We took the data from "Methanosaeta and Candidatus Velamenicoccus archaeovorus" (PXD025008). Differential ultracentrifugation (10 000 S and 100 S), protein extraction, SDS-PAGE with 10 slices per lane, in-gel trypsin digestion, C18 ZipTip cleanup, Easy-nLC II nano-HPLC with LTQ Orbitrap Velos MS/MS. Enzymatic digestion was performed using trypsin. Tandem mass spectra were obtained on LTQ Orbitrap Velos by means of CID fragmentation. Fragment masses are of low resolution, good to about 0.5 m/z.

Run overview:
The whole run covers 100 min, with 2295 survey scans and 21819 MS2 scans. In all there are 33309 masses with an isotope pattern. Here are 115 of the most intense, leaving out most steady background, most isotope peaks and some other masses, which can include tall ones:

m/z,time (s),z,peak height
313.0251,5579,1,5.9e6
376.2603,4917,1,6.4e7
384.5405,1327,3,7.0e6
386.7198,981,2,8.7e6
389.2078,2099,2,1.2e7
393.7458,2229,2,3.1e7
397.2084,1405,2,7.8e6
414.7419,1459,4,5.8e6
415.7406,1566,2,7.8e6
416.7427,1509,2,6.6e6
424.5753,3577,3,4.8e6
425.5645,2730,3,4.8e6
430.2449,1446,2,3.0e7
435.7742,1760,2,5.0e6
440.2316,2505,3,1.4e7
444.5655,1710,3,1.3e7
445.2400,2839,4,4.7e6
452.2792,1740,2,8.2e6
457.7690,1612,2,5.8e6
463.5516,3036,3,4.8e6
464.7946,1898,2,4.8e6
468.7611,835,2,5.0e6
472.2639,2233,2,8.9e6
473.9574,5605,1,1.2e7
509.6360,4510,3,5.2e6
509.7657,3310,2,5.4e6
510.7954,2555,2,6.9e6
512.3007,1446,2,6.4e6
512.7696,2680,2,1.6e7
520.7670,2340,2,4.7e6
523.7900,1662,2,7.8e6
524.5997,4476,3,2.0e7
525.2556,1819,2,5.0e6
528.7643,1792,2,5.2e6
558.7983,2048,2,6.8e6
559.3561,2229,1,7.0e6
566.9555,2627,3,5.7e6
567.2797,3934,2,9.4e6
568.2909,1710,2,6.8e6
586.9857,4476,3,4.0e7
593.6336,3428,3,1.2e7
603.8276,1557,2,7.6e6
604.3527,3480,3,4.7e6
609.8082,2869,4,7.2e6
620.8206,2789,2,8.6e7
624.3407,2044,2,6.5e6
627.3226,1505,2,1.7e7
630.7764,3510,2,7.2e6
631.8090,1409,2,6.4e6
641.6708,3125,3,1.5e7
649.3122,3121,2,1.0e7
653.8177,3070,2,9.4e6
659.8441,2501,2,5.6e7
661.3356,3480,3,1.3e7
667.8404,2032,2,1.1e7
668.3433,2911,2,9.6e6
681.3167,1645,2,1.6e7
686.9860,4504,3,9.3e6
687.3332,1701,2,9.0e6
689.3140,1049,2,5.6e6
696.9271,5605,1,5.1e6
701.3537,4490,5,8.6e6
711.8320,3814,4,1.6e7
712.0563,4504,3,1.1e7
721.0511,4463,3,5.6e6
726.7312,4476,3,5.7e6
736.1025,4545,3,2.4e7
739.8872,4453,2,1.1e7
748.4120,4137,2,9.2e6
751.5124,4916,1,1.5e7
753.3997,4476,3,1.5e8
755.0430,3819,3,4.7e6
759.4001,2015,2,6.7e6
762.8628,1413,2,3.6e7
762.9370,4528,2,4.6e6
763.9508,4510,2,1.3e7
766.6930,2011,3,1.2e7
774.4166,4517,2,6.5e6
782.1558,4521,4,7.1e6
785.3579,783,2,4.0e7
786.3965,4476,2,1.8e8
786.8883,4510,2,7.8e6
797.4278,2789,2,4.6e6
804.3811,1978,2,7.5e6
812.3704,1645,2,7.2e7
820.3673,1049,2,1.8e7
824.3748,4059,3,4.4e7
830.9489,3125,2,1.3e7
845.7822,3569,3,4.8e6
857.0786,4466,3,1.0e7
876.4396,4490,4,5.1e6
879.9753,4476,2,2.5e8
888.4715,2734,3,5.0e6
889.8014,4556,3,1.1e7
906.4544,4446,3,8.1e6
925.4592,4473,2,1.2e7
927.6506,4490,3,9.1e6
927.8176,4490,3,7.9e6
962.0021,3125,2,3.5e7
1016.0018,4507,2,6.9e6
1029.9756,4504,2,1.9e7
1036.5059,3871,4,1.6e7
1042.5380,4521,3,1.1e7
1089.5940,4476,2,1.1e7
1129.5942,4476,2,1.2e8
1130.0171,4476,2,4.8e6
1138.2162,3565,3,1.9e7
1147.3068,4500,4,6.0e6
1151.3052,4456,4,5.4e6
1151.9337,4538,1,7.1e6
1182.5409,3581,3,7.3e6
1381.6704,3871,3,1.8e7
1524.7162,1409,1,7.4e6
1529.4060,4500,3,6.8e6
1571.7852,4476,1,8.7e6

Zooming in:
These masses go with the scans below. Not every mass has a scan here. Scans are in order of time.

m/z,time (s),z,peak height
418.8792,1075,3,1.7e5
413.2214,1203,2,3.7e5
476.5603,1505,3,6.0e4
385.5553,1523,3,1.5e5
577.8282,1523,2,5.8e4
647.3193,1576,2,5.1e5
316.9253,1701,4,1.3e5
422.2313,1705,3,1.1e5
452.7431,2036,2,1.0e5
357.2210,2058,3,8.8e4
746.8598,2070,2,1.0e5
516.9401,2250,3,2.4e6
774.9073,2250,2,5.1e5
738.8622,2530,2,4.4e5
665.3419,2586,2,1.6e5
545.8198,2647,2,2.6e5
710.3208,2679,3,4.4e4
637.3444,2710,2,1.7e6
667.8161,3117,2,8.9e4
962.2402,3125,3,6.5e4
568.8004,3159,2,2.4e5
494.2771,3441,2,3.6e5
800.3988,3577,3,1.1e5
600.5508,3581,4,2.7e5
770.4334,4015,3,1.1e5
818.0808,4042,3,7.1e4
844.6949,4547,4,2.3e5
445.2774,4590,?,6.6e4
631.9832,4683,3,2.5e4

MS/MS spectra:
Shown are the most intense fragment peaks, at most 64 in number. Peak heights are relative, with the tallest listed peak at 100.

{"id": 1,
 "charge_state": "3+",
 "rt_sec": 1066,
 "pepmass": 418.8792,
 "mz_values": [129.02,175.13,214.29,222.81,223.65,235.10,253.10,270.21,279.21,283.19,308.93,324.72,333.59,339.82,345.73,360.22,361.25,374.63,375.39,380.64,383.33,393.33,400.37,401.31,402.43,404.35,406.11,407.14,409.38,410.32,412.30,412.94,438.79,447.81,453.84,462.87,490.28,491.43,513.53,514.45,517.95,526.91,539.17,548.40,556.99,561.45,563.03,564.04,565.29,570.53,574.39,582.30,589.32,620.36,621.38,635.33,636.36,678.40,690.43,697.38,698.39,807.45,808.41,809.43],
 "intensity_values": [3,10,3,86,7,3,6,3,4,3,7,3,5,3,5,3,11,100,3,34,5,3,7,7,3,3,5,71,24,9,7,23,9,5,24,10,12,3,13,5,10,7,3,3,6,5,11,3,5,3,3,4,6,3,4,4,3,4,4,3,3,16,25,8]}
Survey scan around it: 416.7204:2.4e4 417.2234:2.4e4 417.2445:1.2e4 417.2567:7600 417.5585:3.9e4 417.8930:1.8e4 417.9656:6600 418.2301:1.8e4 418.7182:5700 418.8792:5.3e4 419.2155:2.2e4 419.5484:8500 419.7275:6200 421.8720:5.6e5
Proposed peptide: DSKPHTVEWR
Match confidence: very strong
Other contenders: nothing close
What each peak is: b6³⁺ (222.81), y9³⁺ (380.64), y7-H2O²⁺ (453.84), p-H2O³⁺ (412.94), y3 (490.28), y2 (361.25), y7²⁺ (462.87), y8-H2O²⁺ (517.95), y1 (175.13), b8-H2O²⁺ (438.79), y8²⁺ (526.91), y4 (589.32), b5 (565.29), y5 (690.43), y3 iso1 (491.43), b5²⁺ (283.19)

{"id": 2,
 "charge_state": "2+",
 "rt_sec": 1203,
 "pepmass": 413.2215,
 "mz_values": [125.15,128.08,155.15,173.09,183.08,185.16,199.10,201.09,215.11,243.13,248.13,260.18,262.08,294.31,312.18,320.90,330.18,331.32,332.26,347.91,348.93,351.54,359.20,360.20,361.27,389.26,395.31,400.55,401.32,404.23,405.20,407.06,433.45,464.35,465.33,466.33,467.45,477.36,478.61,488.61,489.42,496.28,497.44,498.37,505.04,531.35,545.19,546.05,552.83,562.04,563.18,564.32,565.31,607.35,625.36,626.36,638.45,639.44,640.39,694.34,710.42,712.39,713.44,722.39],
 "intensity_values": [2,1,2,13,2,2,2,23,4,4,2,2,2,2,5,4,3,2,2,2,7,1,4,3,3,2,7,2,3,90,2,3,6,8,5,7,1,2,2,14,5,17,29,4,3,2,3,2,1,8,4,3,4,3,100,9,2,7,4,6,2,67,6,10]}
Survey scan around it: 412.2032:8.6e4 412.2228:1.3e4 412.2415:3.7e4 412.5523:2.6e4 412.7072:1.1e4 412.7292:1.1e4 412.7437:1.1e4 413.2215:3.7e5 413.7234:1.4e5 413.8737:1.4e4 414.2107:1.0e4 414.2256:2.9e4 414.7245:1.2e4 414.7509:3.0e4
Proposed peptide: LSEFTTK
Match confidence: very strong
Other contenders: nothing close
What each peak is: y5 (625.36), p-H2O²⁺ (404.23), y6 (712.39), b2 (201.09), y4 (496.28), a2 (173.09), y5 iso1 (626.36), y6 iso1 (713.44), y6-H2O (694.34), b3-H2O (312.18), y5-H2O (607.35), b3 (330.18), b2-H2O (183.08), y2 (248.13)

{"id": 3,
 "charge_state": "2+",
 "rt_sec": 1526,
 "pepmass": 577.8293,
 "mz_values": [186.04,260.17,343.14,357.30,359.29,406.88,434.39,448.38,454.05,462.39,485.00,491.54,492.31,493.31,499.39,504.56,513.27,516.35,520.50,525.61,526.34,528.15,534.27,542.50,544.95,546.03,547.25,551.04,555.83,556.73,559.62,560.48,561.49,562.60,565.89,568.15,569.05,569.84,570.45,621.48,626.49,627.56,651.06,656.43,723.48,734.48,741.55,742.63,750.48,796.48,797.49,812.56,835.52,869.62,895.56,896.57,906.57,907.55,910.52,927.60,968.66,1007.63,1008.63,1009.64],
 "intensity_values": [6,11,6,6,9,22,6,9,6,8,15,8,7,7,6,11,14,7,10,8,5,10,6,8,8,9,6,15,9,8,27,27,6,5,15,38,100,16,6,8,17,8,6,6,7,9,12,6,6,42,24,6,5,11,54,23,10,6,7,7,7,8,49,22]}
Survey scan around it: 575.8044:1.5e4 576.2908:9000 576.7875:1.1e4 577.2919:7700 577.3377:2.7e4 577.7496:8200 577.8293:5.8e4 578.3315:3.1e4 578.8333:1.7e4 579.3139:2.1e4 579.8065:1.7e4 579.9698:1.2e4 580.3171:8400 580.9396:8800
Proposed peptide: NIDRAPEVLK
Match confidence: very strong
Other contenders: nothing close
What each peak is: p-H2O²⁺ (569.05), b8 (895.56), b9 (1008.63), b7 (796.48), b7 iso1 (797.49), b8 iso1 (896.57), y7²⁺ (406.88), b9 iso1 (1009.64), y2 (260.17), b8²⁺ (448.38), y3 (359.29), y8 (927.60), y8-NH3 (910.52), y6 (656.43), b4 (499.39), b5 (570.45), y7 (812.56), b3 (343.14)

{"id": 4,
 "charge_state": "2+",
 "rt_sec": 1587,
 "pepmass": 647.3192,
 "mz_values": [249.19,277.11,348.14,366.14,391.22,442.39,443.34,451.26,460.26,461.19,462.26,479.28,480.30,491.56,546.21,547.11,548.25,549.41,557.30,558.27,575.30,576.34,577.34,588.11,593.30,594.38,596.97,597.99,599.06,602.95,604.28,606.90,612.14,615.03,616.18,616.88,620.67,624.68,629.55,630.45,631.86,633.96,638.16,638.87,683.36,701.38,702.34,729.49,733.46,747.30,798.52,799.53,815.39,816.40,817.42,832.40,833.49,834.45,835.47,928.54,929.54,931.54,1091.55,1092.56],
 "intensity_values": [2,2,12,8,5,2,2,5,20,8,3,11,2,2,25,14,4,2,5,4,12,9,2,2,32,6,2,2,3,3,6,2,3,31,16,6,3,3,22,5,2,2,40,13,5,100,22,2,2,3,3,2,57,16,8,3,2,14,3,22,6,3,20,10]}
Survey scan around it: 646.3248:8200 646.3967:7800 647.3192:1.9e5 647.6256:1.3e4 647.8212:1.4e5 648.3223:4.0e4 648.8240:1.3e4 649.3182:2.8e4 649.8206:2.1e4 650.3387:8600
Proposed peptide: TTYLNPGSPTDK
Match confidence: very strong
Other contenders: nothing close
What each peak is: y7 (701.38), y8 (815.39), p-H2O²⁺ (638.16), b5 (593.30), y10²⁺ (546.21), y9 (928.54), y7 iso1 (702.34), y10 (1091.55), y4 (460.26), b8 (834.45), b5-H2O (575.30), b3-H2O (348.14), b4 (479.28), y10 iso1 (1092.56), b3 (366.14), b5 iso1 (594.38), y9 iso1 (929.54), y6 (604.28), a4 (451.26), y7-H2O (683.36), b8 iso1 (835.47), b9 (931.54), b7 (747.30), b4 iso1 (480.30)

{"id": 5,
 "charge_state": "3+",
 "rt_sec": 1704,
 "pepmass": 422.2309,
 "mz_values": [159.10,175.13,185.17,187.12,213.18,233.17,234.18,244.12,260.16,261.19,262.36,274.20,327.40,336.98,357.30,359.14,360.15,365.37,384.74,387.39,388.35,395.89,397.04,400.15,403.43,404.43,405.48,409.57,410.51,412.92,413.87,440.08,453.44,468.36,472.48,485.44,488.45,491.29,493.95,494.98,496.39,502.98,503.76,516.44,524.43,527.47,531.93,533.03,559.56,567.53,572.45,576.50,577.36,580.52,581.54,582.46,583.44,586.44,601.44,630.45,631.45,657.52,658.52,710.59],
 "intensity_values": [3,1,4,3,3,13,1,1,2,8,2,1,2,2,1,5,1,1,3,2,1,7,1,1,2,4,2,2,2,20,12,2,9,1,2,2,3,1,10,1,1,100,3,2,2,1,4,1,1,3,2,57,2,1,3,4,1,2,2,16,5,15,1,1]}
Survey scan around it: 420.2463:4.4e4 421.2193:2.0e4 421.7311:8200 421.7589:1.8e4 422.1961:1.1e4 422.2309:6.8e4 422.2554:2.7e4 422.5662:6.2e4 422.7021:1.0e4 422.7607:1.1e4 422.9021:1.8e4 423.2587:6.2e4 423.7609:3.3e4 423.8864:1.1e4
Proposed peptide: IFVDHEHLVR
Match confidence: very strong
Other contenders: nothing close
What each peak is: y8²⁺ (502.98), y9²⁺ (576.50), a2 (233.17), y8-H2O²⁺ (493.95), y7²⁺ (453.44), b2 (261.19), y6²⁺ (395.89)

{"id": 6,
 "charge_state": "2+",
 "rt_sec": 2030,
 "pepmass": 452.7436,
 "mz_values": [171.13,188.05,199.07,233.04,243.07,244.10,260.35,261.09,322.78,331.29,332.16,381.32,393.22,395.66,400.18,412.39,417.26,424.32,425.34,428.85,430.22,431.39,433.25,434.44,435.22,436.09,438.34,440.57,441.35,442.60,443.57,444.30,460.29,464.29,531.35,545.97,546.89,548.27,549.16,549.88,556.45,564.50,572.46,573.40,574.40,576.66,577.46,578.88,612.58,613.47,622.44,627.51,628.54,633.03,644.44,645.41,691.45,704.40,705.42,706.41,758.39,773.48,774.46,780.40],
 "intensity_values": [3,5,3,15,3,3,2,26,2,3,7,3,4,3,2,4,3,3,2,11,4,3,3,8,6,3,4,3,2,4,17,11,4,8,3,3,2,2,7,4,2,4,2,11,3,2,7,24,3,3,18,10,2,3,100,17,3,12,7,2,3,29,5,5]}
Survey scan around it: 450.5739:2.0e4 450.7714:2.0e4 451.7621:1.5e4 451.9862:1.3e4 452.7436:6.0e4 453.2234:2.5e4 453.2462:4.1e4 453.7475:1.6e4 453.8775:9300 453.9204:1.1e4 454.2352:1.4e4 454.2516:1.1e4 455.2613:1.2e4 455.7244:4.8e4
Proposed peptide: MEALEAIK
Match confidence: very strong
Other contenders: nothing close
What each peak is: y6 (644.44), y7 (773.48), b2 (261.09), p-H2O²⁺ (443.57), a2 (233.04), y5 (573.40), b3 (332.16), y7 iso1 (774.46), y4 (460.29), b7 (758.39), b2-H2O (243.07), y3 (331.29), y2 (260.35)

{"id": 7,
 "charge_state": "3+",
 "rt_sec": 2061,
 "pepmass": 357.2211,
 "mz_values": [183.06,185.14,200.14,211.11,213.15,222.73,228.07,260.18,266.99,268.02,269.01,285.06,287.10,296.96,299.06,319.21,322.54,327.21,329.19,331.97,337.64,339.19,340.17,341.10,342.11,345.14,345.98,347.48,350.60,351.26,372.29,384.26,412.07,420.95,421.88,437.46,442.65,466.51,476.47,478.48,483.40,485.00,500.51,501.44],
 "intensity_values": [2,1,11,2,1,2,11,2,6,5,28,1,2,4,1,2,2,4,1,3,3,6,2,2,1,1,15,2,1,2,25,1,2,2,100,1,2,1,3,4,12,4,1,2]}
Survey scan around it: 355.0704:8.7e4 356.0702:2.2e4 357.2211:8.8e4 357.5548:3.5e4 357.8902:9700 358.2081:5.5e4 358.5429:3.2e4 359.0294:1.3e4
Proposed peptide: NLVGLEIRR
Match confidence: strong
Other contenders: nothing close
What each peak is: y7²⁺ (421.88), y6²⁺ (372.29), a2 (200.14), b2 (228.07), y8²⁺ (478.48), b3 (327.21)

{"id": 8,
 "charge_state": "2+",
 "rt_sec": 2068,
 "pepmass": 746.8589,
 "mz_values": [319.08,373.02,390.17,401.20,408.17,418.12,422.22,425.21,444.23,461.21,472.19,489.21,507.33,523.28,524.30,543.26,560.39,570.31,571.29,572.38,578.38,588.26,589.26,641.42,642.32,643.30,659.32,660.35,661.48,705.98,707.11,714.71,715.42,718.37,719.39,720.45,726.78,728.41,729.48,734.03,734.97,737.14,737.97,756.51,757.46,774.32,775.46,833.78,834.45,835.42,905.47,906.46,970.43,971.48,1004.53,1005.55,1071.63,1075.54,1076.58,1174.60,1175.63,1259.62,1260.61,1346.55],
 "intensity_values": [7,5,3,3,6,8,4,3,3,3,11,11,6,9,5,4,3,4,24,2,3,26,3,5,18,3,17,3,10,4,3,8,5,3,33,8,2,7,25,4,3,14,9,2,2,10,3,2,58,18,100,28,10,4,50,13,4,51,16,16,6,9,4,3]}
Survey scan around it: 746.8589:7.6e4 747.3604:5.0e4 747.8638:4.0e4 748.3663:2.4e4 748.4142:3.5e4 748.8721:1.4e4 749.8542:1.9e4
Proposed peptide: GNM(ox)VAVADPVTGMSK
Match confidence: very strong
Other contenders: nothing close
What each peak is: y9 (905.47), y8 (834.45), y11 (1075.54), y10 (1004.53), y7 (719.39), y9 iso1 (906.46), b6 (588.26), b6-NH3 (571.29), b7-NH3 (642.32), y8 iso1 (835.42), b7 (659.32), y11 iso1 (1076.58), y12 (1174.60), y10 iso1 (1005.55), b5-NH3 (472.19), b5 (489.21), y13²⁺ (661.48), b8 (774.32), b10 (970.43), y5 (523.28), b13 (1259.62), b4 (418.12), y7 iso1 (720.45), b3 (319.08), y12 iso1 (1175.63), b7-H2O (641.42), b13 iso1 (1260.61), b6-H2O (570.31), b10 iso1 (971.48), y4 (422.22), b11 (1071.63), a4 (390.17), b14 (1346.55), a6 (560.39), b7 iso1 (660.35), y14²⁺ (718.37), b6 iso1 (589.26), b8 iso1 (775.46), a5 (461.21), b7-NH3 iso1 (643.30), b4-NH3 (401.20), b6-NH3 iso1 (572.38)

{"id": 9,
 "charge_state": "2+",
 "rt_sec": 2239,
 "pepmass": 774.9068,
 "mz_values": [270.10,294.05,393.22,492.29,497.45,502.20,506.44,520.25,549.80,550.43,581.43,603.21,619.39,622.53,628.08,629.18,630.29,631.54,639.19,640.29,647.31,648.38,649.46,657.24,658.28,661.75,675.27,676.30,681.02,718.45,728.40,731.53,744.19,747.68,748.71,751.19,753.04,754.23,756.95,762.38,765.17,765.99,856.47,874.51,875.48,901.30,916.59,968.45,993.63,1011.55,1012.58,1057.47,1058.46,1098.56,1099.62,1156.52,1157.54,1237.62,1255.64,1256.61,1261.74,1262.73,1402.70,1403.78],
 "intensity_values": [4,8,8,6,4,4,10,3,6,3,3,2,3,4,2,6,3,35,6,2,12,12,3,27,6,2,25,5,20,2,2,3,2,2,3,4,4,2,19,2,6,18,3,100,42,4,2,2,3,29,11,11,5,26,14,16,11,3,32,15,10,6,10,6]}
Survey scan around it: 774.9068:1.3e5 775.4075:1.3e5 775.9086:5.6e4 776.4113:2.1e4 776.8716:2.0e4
Proposed peptide: STVYSHPEGVVVFK
Match confidence: very strong
Other contenders: nothing close
What each peak is: y8 (874.51), y8 iso1 (875.48), y11²⁺ (631.54), b12 (1255.64), y9 (1011.55), b6-H2O (657.24), y10 (1098.56), b6 (675.27), y12²⁺ (681.02), p-H2O²⁺ (765.99), b11 (1156.52), b12 iso1 (1256.61), y10 iso1 (1099.62), a6 (647.31), y6 (648.38), b10 (1057.47), b11 iso1 (1157.54), y9 iso1 (1012.58), b13 (1402.70), y11 (1261.74), y9²⁺ (506.44), y3 (393.22), y2 (294.05), y4 (492.29), y11 iso1 (1262.73), b13 iso1 (1403.78), y10²⁺ (549.80), b6 iso1 (676.30), b10 iso1 (1058.46), b8 (901.30), b3-H2O (270.10), y9-H2O (993.63), y13²⁺ (731.53), b12-H2O (1237.62), y8-H2O (856.47), y6 iso1 (649.46), b5-H2O (520.25)

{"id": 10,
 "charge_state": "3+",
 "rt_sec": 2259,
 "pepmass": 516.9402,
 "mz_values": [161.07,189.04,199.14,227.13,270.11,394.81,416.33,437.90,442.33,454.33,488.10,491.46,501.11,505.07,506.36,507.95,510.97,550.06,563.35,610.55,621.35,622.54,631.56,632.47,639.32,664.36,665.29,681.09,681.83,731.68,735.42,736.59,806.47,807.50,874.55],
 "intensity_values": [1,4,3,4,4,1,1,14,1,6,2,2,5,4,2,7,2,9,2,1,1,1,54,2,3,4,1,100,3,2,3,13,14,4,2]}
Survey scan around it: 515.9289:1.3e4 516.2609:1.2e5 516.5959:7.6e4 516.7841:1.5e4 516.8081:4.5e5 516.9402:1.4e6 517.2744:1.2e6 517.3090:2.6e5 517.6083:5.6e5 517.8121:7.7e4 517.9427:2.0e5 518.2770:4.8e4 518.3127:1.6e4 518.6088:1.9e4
Same neutral mass as scan 9, at another charge and at about the same time. Recurring here: scan 9's y8, y9²⁺, y10²⁺, y11²⁺ and y12²⁺.
Proposed peptide: STVYSHPEGVVVFK
Match confidence: strong
Other contenders: nothing close
What each peak is: y12²⁺ (681.09), y11²⁺ (631.56), y8²⁺ (437.90), y10²⁺ (550.06), y12³⁺ (454.33), b2 (189.04), b3-H2O (270.11), y9²⁺ (506.36), y8 (874.55)

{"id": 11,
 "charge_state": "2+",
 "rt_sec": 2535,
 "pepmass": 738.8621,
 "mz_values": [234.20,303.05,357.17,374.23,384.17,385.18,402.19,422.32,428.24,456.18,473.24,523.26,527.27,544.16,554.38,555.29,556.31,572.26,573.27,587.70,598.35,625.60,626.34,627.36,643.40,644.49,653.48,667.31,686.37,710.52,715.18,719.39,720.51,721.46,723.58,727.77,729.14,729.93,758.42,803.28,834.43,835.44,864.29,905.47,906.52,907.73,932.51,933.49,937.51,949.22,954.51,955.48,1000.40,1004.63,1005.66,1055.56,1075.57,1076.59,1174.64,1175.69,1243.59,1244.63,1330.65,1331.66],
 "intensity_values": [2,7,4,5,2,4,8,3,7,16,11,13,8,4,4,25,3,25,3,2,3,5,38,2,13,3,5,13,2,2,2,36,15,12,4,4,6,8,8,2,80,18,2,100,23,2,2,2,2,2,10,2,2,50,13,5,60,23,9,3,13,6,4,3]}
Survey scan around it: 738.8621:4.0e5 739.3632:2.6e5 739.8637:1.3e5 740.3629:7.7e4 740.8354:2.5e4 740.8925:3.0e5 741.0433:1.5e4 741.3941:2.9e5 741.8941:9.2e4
Against scan 8, this peptide measures about 15.99 Da lighter. Recurring here: that scan's y4, y5, y7, y8, y9, y10, y11 and y12. Shifted by that mass: scan 8's b3 to 303.05, b4 to 402.19, b5 to 473.24, b6 to 572.26, b7 to 643.40.
Proposed peptide: GNMVAVADPVTGMSK
Match confidence: very strong
Other contenders: nothing close
What each peak is: y9 (905.47), y8 (834.43), y11 (1075.57), y10 (1004.63), b7-NH3 (626.34), y7 (719.39), b6 (572.26), b6-NH3 (555.29), y9 iso1 (906.52), y11 iso1 (1076.59), y8 iso1 (835.44), b5-NH3 (456.18), y7 iso1 (720.51), b7 (643.40), b13 (1243.59), y5 (523.26), y10 iso1 (1005.66), b5 (473.24), b10 (954.51), y12 (1174.64), b8 (758.42), b4 (402.19), p-H2O²⁺ (729.93), b3 (303.05), b13 iso1 (1244.63), y13²⁺ (653.48), b11 (1055.56), a4 (374.23), b14 (1330.65), b4-NH3 (385.18), b6-H2O (554.38), b14 iso1 (1331.66), b7 iso1 (644.49), b6-NH3 iso1 (556.31), b6 iso1 (573.27), y4 (422.32), y12 iso1 (1175.69), b7-NH3 iso1 (627.36), y14²⁺ (710.52), y2 (234.20), b10-NH3 (937.51), b4-H2O (384.17), b10 iso1 (955.48)

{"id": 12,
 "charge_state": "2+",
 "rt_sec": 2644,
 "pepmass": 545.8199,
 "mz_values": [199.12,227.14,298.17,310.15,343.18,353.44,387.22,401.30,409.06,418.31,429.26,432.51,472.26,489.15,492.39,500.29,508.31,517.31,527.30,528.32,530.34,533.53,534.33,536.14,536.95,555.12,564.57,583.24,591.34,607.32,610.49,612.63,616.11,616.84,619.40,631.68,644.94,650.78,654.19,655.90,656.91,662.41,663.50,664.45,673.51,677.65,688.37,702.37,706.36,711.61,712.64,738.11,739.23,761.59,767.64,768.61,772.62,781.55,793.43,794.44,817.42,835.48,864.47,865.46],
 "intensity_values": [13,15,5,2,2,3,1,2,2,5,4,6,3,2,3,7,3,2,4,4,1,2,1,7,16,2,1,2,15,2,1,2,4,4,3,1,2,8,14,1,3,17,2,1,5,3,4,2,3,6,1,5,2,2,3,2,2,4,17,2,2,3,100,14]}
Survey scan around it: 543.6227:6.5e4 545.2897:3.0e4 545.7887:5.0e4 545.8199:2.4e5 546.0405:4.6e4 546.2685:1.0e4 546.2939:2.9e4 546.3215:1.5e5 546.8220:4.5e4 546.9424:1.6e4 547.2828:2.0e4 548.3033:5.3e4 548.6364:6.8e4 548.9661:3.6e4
Proposed peptide: LIAMAPAIYK
Match confidence: very strong
Other contenders: nothing close
What each peak is: y8 (864.47), y7 (793.43), y6 (662.41), p-H2O²⁺ (536.95), y5 (591.34), b2 (227.14), y8 iso1 (865.46), a2 (199.12), b5 (500.29), b3 (298.17), b4 (429.26), b8 (781.55), a5 (472.26), y6 iso1 (663.50), y7 iso1 (794.44)

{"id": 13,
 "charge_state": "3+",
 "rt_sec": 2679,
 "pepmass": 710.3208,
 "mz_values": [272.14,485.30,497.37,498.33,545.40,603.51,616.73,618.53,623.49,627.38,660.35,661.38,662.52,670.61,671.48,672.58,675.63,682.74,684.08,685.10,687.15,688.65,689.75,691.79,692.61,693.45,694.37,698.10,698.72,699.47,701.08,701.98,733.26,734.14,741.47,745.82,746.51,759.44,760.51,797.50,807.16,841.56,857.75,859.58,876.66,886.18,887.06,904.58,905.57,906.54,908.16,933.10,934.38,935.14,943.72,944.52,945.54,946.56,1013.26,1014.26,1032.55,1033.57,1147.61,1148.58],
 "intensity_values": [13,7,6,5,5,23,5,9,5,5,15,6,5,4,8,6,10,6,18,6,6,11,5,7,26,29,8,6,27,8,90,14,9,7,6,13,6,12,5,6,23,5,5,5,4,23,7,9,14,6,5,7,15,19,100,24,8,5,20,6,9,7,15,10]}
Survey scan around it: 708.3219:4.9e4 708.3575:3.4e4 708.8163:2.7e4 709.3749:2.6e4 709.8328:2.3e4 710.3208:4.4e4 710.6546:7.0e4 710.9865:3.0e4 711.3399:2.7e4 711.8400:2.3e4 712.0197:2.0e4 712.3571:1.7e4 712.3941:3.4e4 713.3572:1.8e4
Proposed peptide: NEDGTFVMGVNEDKYDPAK
Match confidence: strong
Other contenders: nothing close
What each peak is: y17²⁺ (943.72), y14²⁺ (807.16), y16²⁺ (886.18), y12²⁺ (684.08), b9-NH3 or y17-H2O²⁺ (934.38), y11²⁺ (618.53), y13²⁺ (733.26), b16²⁺ (908.16)

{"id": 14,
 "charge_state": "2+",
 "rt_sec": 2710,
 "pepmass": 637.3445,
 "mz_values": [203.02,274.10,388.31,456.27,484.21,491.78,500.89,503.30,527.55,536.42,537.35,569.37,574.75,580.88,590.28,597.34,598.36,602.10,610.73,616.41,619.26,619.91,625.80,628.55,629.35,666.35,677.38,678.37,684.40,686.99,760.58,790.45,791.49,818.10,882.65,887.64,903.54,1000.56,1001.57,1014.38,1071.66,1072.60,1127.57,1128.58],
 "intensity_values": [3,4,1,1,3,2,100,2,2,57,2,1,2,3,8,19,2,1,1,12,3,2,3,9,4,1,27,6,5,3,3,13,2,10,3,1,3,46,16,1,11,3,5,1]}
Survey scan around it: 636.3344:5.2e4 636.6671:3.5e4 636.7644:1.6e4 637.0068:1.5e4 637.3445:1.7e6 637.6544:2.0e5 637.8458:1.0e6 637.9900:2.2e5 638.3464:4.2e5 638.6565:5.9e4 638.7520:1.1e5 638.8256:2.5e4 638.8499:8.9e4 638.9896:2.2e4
Proposed peptide: AMAPLLSSDQLK
Match confidence: very strong
Other contenders: nothing close
What each peak is: y9²⁺ (500.89), y10²⁺ (536.42), y9 (1000.56), y6 (677.38), b6 (597.34), y9 iso1 (1001.57), y7 (790.45), y10 (1071.66), p-H2O²⁺ (628.55), y5 (590.28), y6 iso1 (678.37), b7 (684.40), b11 (1127.57), b3 (274.10), b5 (484.21), y10 iso1 (1072.60), y8 (903.54), b2 (203.02), b6 iso1 (598.36), y9-H2O²⁺ (491.78), y4 (503.30), y7 iso1 (791.49), b7-H2O (666.35), b11 iso1 (1128.58), y3 (388.31)

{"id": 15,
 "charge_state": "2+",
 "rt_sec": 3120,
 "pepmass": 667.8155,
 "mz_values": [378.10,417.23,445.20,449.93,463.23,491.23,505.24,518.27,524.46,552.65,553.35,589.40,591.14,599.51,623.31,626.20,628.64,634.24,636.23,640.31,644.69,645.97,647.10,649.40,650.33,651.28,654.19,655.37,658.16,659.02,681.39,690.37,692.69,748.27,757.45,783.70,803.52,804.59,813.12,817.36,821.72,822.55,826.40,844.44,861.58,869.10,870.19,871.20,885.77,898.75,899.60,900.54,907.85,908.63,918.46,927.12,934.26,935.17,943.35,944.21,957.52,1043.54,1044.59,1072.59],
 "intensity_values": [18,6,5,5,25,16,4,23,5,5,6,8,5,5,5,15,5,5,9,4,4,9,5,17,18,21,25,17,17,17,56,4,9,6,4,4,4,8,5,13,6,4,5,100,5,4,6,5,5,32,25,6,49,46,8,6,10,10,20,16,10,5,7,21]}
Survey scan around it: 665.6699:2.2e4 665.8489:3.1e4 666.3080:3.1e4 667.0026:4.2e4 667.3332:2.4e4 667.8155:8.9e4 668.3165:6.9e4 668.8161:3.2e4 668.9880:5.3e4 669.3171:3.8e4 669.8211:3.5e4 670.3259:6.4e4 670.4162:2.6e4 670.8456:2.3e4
Proposed peptide: FDDIYYTIER
Match confidence: very strong
Other contenders: nothing close
What each peak is: y6 (844.44), y5 (681.39), b5 (654.19), a4 (463.23), y4 (518.27), y8 (1072.59), b3 (378.10), b4 (491.23), b6 (817.36), y7 (957.52), b5-H2O (636.23), b7 (918.46), y3 (417.23), y6-H2O (826.40)

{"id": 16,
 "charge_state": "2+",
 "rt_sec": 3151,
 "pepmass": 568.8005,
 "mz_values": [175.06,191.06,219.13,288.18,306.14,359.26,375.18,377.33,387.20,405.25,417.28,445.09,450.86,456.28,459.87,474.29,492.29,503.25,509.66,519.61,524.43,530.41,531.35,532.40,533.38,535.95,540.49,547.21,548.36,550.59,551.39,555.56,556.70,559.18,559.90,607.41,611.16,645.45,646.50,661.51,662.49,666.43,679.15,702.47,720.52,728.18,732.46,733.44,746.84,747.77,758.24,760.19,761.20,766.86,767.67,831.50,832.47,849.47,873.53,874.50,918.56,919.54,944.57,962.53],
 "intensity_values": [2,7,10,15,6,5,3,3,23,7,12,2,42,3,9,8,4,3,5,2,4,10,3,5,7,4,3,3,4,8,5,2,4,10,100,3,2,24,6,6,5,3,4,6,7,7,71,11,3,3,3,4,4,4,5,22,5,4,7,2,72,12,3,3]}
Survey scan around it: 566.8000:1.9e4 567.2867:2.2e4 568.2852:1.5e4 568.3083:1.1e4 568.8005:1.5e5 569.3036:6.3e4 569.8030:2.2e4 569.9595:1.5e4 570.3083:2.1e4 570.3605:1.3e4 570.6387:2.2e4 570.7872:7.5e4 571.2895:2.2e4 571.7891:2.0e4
Proposed peptide: AFSVSDIEIR
Match confidence: very strong
Other contenders: nothing close
What each peak is: p-H2O²⁺ (559.90), y8 (918.56), y6 (732.46), y8-H2O²⁺ (450.86), y5 (645.45), b4-H2O (387.20), y7 (831.50), b3-H2O or y2 (288.18), y8 iso1 (919.54), y3 (417.28), y6 iso1 (733.44), b2 (219.13), y4 (530.41), y8²⁺ (459.87), b5-H2O (474.29), b4 (405.25), b7 (720.52), b3 (306.14), b7-H2O (702.47), y5 iso1 (646.50), y7 iso1 (832.47), b8 (849.47), b5 (492.29), b9 (962.53), a4 (377.33), y4 iso1 (531.35), b9-H2O (944.57), b6 (607.41)

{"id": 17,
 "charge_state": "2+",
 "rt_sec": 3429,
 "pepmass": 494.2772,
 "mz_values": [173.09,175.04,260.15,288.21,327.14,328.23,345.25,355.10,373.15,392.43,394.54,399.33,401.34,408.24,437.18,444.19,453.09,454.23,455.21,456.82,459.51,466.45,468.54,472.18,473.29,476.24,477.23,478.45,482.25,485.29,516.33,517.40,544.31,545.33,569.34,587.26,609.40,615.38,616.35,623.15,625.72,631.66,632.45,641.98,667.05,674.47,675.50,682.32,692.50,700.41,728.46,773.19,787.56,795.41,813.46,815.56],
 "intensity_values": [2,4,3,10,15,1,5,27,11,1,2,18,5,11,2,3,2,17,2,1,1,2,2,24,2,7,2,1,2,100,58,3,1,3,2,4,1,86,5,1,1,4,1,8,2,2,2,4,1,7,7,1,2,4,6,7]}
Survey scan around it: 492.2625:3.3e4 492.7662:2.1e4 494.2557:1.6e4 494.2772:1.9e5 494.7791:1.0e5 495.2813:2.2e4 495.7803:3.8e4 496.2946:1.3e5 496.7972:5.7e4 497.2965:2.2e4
Proposed peptide: GDSLVDILR
Match confidence: very strong
Other contenders: nothing close
What each peak is: p-H2O²⁺ (485.29), y5 (615.38), y4 (516.33), b4-H2O (355.10), b5 (472.18), y7-H2O²⁺ (399.33), b5-H2O (454.23), y7²⁺ (408.24), b4 (373.15), y2 (288.21), y7 (815.56), b7 (700.41), y6 (728.46), b8 (813.46), y5 iso1 (616.35), a4 (345.25), y3 (401.34), b8-H2O (795.41), b7-H2O (682.32), b6 (587.26), y1 (175.04), b3 (260.15), y4 iso1 (517.40), b2 (173.09), b5 iso1 (473.29), b5-H2O iso1 (455.21)

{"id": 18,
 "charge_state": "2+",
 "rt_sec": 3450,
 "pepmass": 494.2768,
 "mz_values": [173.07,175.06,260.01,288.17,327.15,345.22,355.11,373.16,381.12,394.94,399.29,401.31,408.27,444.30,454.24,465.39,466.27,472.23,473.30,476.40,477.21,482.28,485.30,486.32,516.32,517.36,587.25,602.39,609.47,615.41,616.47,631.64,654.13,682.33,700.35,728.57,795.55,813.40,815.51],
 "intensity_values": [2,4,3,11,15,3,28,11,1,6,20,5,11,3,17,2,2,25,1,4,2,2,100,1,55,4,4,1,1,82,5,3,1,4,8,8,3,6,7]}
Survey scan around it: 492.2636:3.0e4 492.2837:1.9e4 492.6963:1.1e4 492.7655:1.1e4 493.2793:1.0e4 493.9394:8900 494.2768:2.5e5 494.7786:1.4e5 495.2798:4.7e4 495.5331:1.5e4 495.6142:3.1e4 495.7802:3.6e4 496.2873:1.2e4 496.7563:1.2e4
Same precursor as scan 17 and at about the same time. Recurring here: that scan's y1, y2, y3, y4, y5, y6, y7 and y7²⁺.
Proposed peptide: GDSLVDILR
Match confidence: very strong
Other contenders: nothing close
What each peak is: p-H2O²⁺ (485.30), y5 (615.41), y4 (516.32), b4-H2O (355.11), b5 (472.23), y7-H2O²⁺ (399.29), b5-H2O (454.24), y7²⁺ (408.27), b4 (373.16), y2 (288.17), b7 (700.35), y6 (728.57), y7 (815.51), b8 (813.40), y3 (401.31), y5 iso1 (616.47), b7-H2O (682.33), y1 (175.06), b6 (587.25), y4 iso1 (517.36), b8-H2O (795.55), b3 (260.01), a5 (444.30), a4 (345.22), b2 (173.07), b5 iso1 (473.30)

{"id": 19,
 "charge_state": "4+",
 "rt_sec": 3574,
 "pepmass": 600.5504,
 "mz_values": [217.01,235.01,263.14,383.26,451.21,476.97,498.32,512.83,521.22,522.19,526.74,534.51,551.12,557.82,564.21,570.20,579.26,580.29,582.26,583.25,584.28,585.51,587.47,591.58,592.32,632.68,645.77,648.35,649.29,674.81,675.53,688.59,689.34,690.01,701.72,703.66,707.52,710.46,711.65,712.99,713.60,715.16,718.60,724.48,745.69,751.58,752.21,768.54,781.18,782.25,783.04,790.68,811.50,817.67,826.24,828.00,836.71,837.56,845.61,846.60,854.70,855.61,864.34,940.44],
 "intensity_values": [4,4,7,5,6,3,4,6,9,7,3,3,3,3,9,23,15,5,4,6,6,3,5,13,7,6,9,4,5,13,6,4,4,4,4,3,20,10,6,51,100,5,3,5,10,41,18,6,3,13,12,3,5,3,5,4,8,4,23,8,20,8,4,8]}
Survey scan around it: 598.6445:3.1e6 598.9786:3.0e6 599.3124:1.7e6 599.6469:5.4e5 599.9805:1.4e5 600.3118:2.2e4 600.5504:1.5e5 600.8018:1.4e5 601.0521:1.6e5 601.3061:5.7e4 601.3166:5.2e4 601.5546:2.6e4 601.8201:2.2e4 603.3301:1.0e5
Proposed peptide: FDDSNLGDLNKIDNQIVDHVK
Match confidence: very strong
Other contenders: nothing close
What each peak is: y19³⁺ or b19-H2O³⁺ (712.99), y20³⁺ (751.58), y15³⁺ (570.20), b15²⁺ or y15-H2O²⁺ (845.61), y15²⁺ (854.70), b5 (579.26), y18³⁺ (674.81), y6 (710.46), y17³⁺ or y11-H2O²⁺ (645.77), b2 (263.14), y13²⁺ (768.54), y3 (383.26), b5 iso1 (580.29), b13²⁺ (724.48), y4 (498.32), b8 (864.34)

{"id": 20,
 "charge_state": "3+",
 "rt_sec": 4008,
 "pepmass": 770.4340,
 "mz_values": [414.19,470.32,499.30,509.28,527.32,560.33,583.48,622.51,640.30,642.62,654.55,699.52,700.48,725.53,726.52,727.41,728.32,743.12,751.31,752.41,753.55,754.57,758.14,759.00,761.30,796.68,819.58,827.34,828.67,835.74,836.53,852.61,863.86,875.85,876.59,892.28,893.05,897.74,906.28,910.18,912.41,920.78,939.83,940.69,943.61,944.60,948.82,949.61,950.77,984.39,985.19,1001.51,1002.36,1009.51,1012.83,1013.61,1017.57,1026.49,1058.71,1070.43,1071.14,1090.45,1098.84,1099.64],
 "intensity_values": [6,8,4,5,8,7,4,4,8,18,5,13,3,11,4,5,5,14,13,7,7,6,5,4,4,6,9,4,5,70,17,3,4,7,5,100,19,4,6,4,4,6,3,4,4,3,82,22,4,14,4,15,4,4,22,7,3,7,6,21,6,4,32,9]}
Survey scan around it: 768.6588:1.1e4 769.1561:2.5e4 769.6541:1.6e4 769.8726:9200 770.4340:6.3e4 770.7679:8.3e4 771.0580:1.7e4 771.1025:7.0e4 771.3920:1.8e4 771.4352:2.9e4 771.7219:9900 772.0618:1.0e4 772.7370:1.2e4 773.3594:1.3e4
Proposed peptide: none found

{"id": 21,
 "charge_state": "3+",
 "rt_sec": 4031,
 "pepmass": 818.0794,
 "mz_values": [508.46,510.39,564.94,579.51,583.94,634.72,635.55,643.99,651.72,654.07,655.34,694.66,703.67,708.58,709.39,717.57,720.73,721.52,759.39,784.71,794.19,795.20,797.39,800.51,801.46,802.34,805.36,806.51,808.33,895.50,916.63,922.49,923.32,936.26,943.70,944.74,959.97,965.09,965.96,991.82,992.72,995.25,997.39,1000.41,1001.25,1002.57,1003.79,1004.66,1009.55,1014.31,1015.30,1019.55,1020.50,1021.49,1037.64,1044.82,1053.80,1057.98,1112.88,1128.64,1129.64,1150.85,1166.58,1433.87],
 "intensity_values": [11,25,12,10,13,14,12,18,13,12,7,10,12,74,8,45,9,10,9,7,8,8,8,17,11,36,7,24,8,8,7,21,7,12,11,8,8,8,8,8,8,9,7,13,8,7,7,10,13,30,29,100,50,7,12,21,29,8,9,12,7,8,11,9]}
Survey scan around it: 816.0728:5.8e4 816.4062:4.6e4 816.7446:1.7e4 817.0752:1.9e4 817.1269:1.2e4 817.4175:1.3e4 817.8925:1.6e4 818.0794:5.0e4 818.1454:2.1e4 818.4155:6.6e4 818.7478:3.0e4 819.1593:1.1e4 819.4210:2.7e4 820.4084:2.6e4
Proposed peptide: IRPGDYVDVIGTFPYNAQVDGR
Match confidence: very strong
Other contenders: nothing close
What each peak is: y9 (1019.55), b13-H2O²⁺ (708.58), y9 iso1 (1020.50), b13²⁺ (717.57), b19²⁺ (1053.80), y9²⁺ (510.39), y8 (922.49), b12²⁺ (643.99), y10²⁺ (583.94), b10²⁺ (564.94), b10 (1128.64), b9²⁺ (508.46), y10 (1166.58), b13 (1433.87), y7 (759.39), b18-H2O²⁺ (995.25), b16-H2O²⁺ (895.50), b10 iso1 (1129.64), b8 (916.63), y8 iso1 (923.32), y9-NH3 (1002.57)

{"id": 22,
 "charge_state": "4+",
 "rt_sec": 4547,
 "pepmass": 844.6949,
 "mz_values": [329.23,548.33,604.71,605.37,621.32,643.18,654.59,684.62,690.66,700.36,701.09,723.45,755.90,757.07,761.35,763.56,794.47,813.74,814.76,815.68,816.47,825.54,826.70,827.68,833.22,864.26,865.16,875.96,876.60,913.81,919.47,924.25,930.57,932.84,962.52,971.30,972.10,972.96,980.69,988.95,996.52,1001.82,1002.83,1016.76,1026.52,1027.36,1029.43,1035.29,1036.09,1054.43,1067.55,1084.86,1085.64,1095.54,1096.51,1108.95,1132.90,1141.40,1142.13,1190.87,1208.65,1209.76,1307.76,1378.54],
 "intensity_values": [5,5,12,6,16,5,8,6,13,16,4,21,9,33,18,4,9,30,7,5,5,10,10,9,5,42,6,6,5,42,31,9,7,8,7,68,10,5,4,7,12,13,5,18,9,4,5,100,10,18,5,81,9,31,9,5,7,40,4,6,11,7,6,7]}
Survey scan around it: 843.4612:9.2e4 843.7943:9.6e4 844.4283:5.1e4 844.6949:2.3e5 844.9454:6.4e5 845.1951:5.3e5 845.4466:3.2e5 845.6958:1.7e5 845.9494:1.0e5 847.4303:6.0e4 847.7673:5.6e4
Proposed peptide: SQIYEPDYVIVQDVTLLDVVDVASGLKPDGK
Match confidence: very strong
Other contenders: nothing close
What each peak is: y20²⁺ (1035.29), y21²⁺ (1084.86), y19²⁺ (971.30), y17²⁺ (864.26), y18²⁺ (913.81), y22²⁺ (1141.40), y15²⁺ (757.07), y26³⁺ (919.47), b9 (1095.54), y16²⁺ (813.74), y21³⁺ (723.45), y28³⁺ (1016.76), y29³⁺ (1054.43), y22³⁺ (761.35), b5 (621.32), b6-H2O or y14²⁺ (700.36), y20³⁺ (690.66), b8 (996.52), b10 (1208.65), b14²⁺ (825.54), y23³⁺ (794.47), b9 iso1 (1096.51), b16²⁺ (932.84), b11²⁺ (654.59), b17²⁺ (988.95), b10 iso1 (1209.76), y26²⁺ (1378.54), y23²⁺ (1190.87), b11 (1307.76), b15²⁺ (875.96), a9 (1067.55), b3 (329.23)

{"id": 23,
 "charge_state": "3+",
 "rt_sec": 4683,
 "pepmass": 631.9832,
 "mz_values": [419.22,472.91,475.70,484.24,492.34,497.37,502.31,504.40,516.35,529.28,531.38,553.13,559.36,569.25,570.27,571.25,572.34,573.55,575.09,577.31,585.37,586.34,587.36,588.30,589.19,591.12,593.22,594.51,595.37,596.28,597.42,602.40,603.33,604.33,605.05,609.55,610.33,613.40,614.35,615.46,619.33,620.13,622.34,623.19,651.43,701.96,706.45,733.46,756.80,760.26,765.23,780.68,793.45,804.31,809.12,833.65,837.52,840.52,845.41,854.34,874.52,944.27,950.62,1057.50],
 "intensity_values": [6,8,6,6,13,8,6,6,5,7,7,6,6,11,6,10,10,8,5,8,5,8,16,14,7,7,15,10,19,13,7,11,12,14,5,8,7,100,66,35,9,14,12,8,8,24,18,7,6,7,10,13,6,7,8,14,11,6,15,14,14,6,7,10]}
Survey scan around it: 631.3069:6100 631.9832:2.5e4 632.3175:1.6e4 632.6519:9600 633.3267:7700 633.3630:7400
Proposed peptide: DAEGLDMIVLMLTDVMK
Match confidence: strong
Other contenders: nothing close
What each peak is: b13²⁺ (701.96), y6 (706.45), y5 (593.22), b8 (845.41), b16²⁺ (874.52), y4 (492.34), y7 (837.52), b10 (1057.50), b9²⁺ (472.91), b15²⁺ (809.12), b12²⁺ (651.43), y8 (950.62), b10²⁺ (529.28), y7²⁺ (419.22)

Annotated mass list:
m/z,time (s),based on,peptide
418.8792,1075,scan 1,DSKPHTVEWR
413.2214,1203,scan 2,LSEFTTK
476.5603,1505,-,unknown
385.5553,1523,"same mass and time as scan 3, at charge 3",NIDRAPEVLK
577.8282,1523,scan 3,NIDRAPEVLK
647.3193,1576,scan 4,TTYLNPGSPTDK
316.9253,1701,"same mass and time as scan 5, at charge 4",IFVDHEHLVR
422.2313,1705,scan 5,IFVDHEHLVR
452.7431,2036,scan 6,MEALEAIK
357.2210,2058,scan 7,NLVGLEIRR
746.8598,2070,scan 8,GNM(ox)VAVADPVTGMSK
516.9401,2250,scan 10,STVYSHPEGVVVFK
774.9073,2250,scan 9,STVYSHPEGVVVFK
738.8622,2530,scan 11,GNMVAVADPVTGMSK
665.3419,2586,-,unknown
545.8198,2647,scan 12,LIAMAPAIYK
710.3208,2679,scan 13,NEDGTFVMGVNEDKYDPAK
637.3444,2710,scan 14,AMAPLLSSDQLK
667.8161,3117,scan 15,FDDIYYTIER
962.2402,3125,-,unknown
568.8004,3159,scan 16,AFSVSDIEIR
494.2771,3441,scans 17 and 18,GDSLVDILR
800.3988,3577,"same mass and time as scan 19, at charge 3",FDDSNLGDLNKIDNQIVDHVK
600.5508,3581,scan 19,FDDSNLGDLNKIDNQIVDHVK
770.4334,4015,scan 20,unknown
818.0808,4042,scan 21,IRPGDYVDVIGTFPYNAQVDGR
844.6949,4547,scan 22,SQIYEPDYVIVQDVTLLDVVDVASGLKPDGK
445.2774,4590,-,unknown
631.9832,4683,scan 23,DAEGLDMIVLMLTDVMK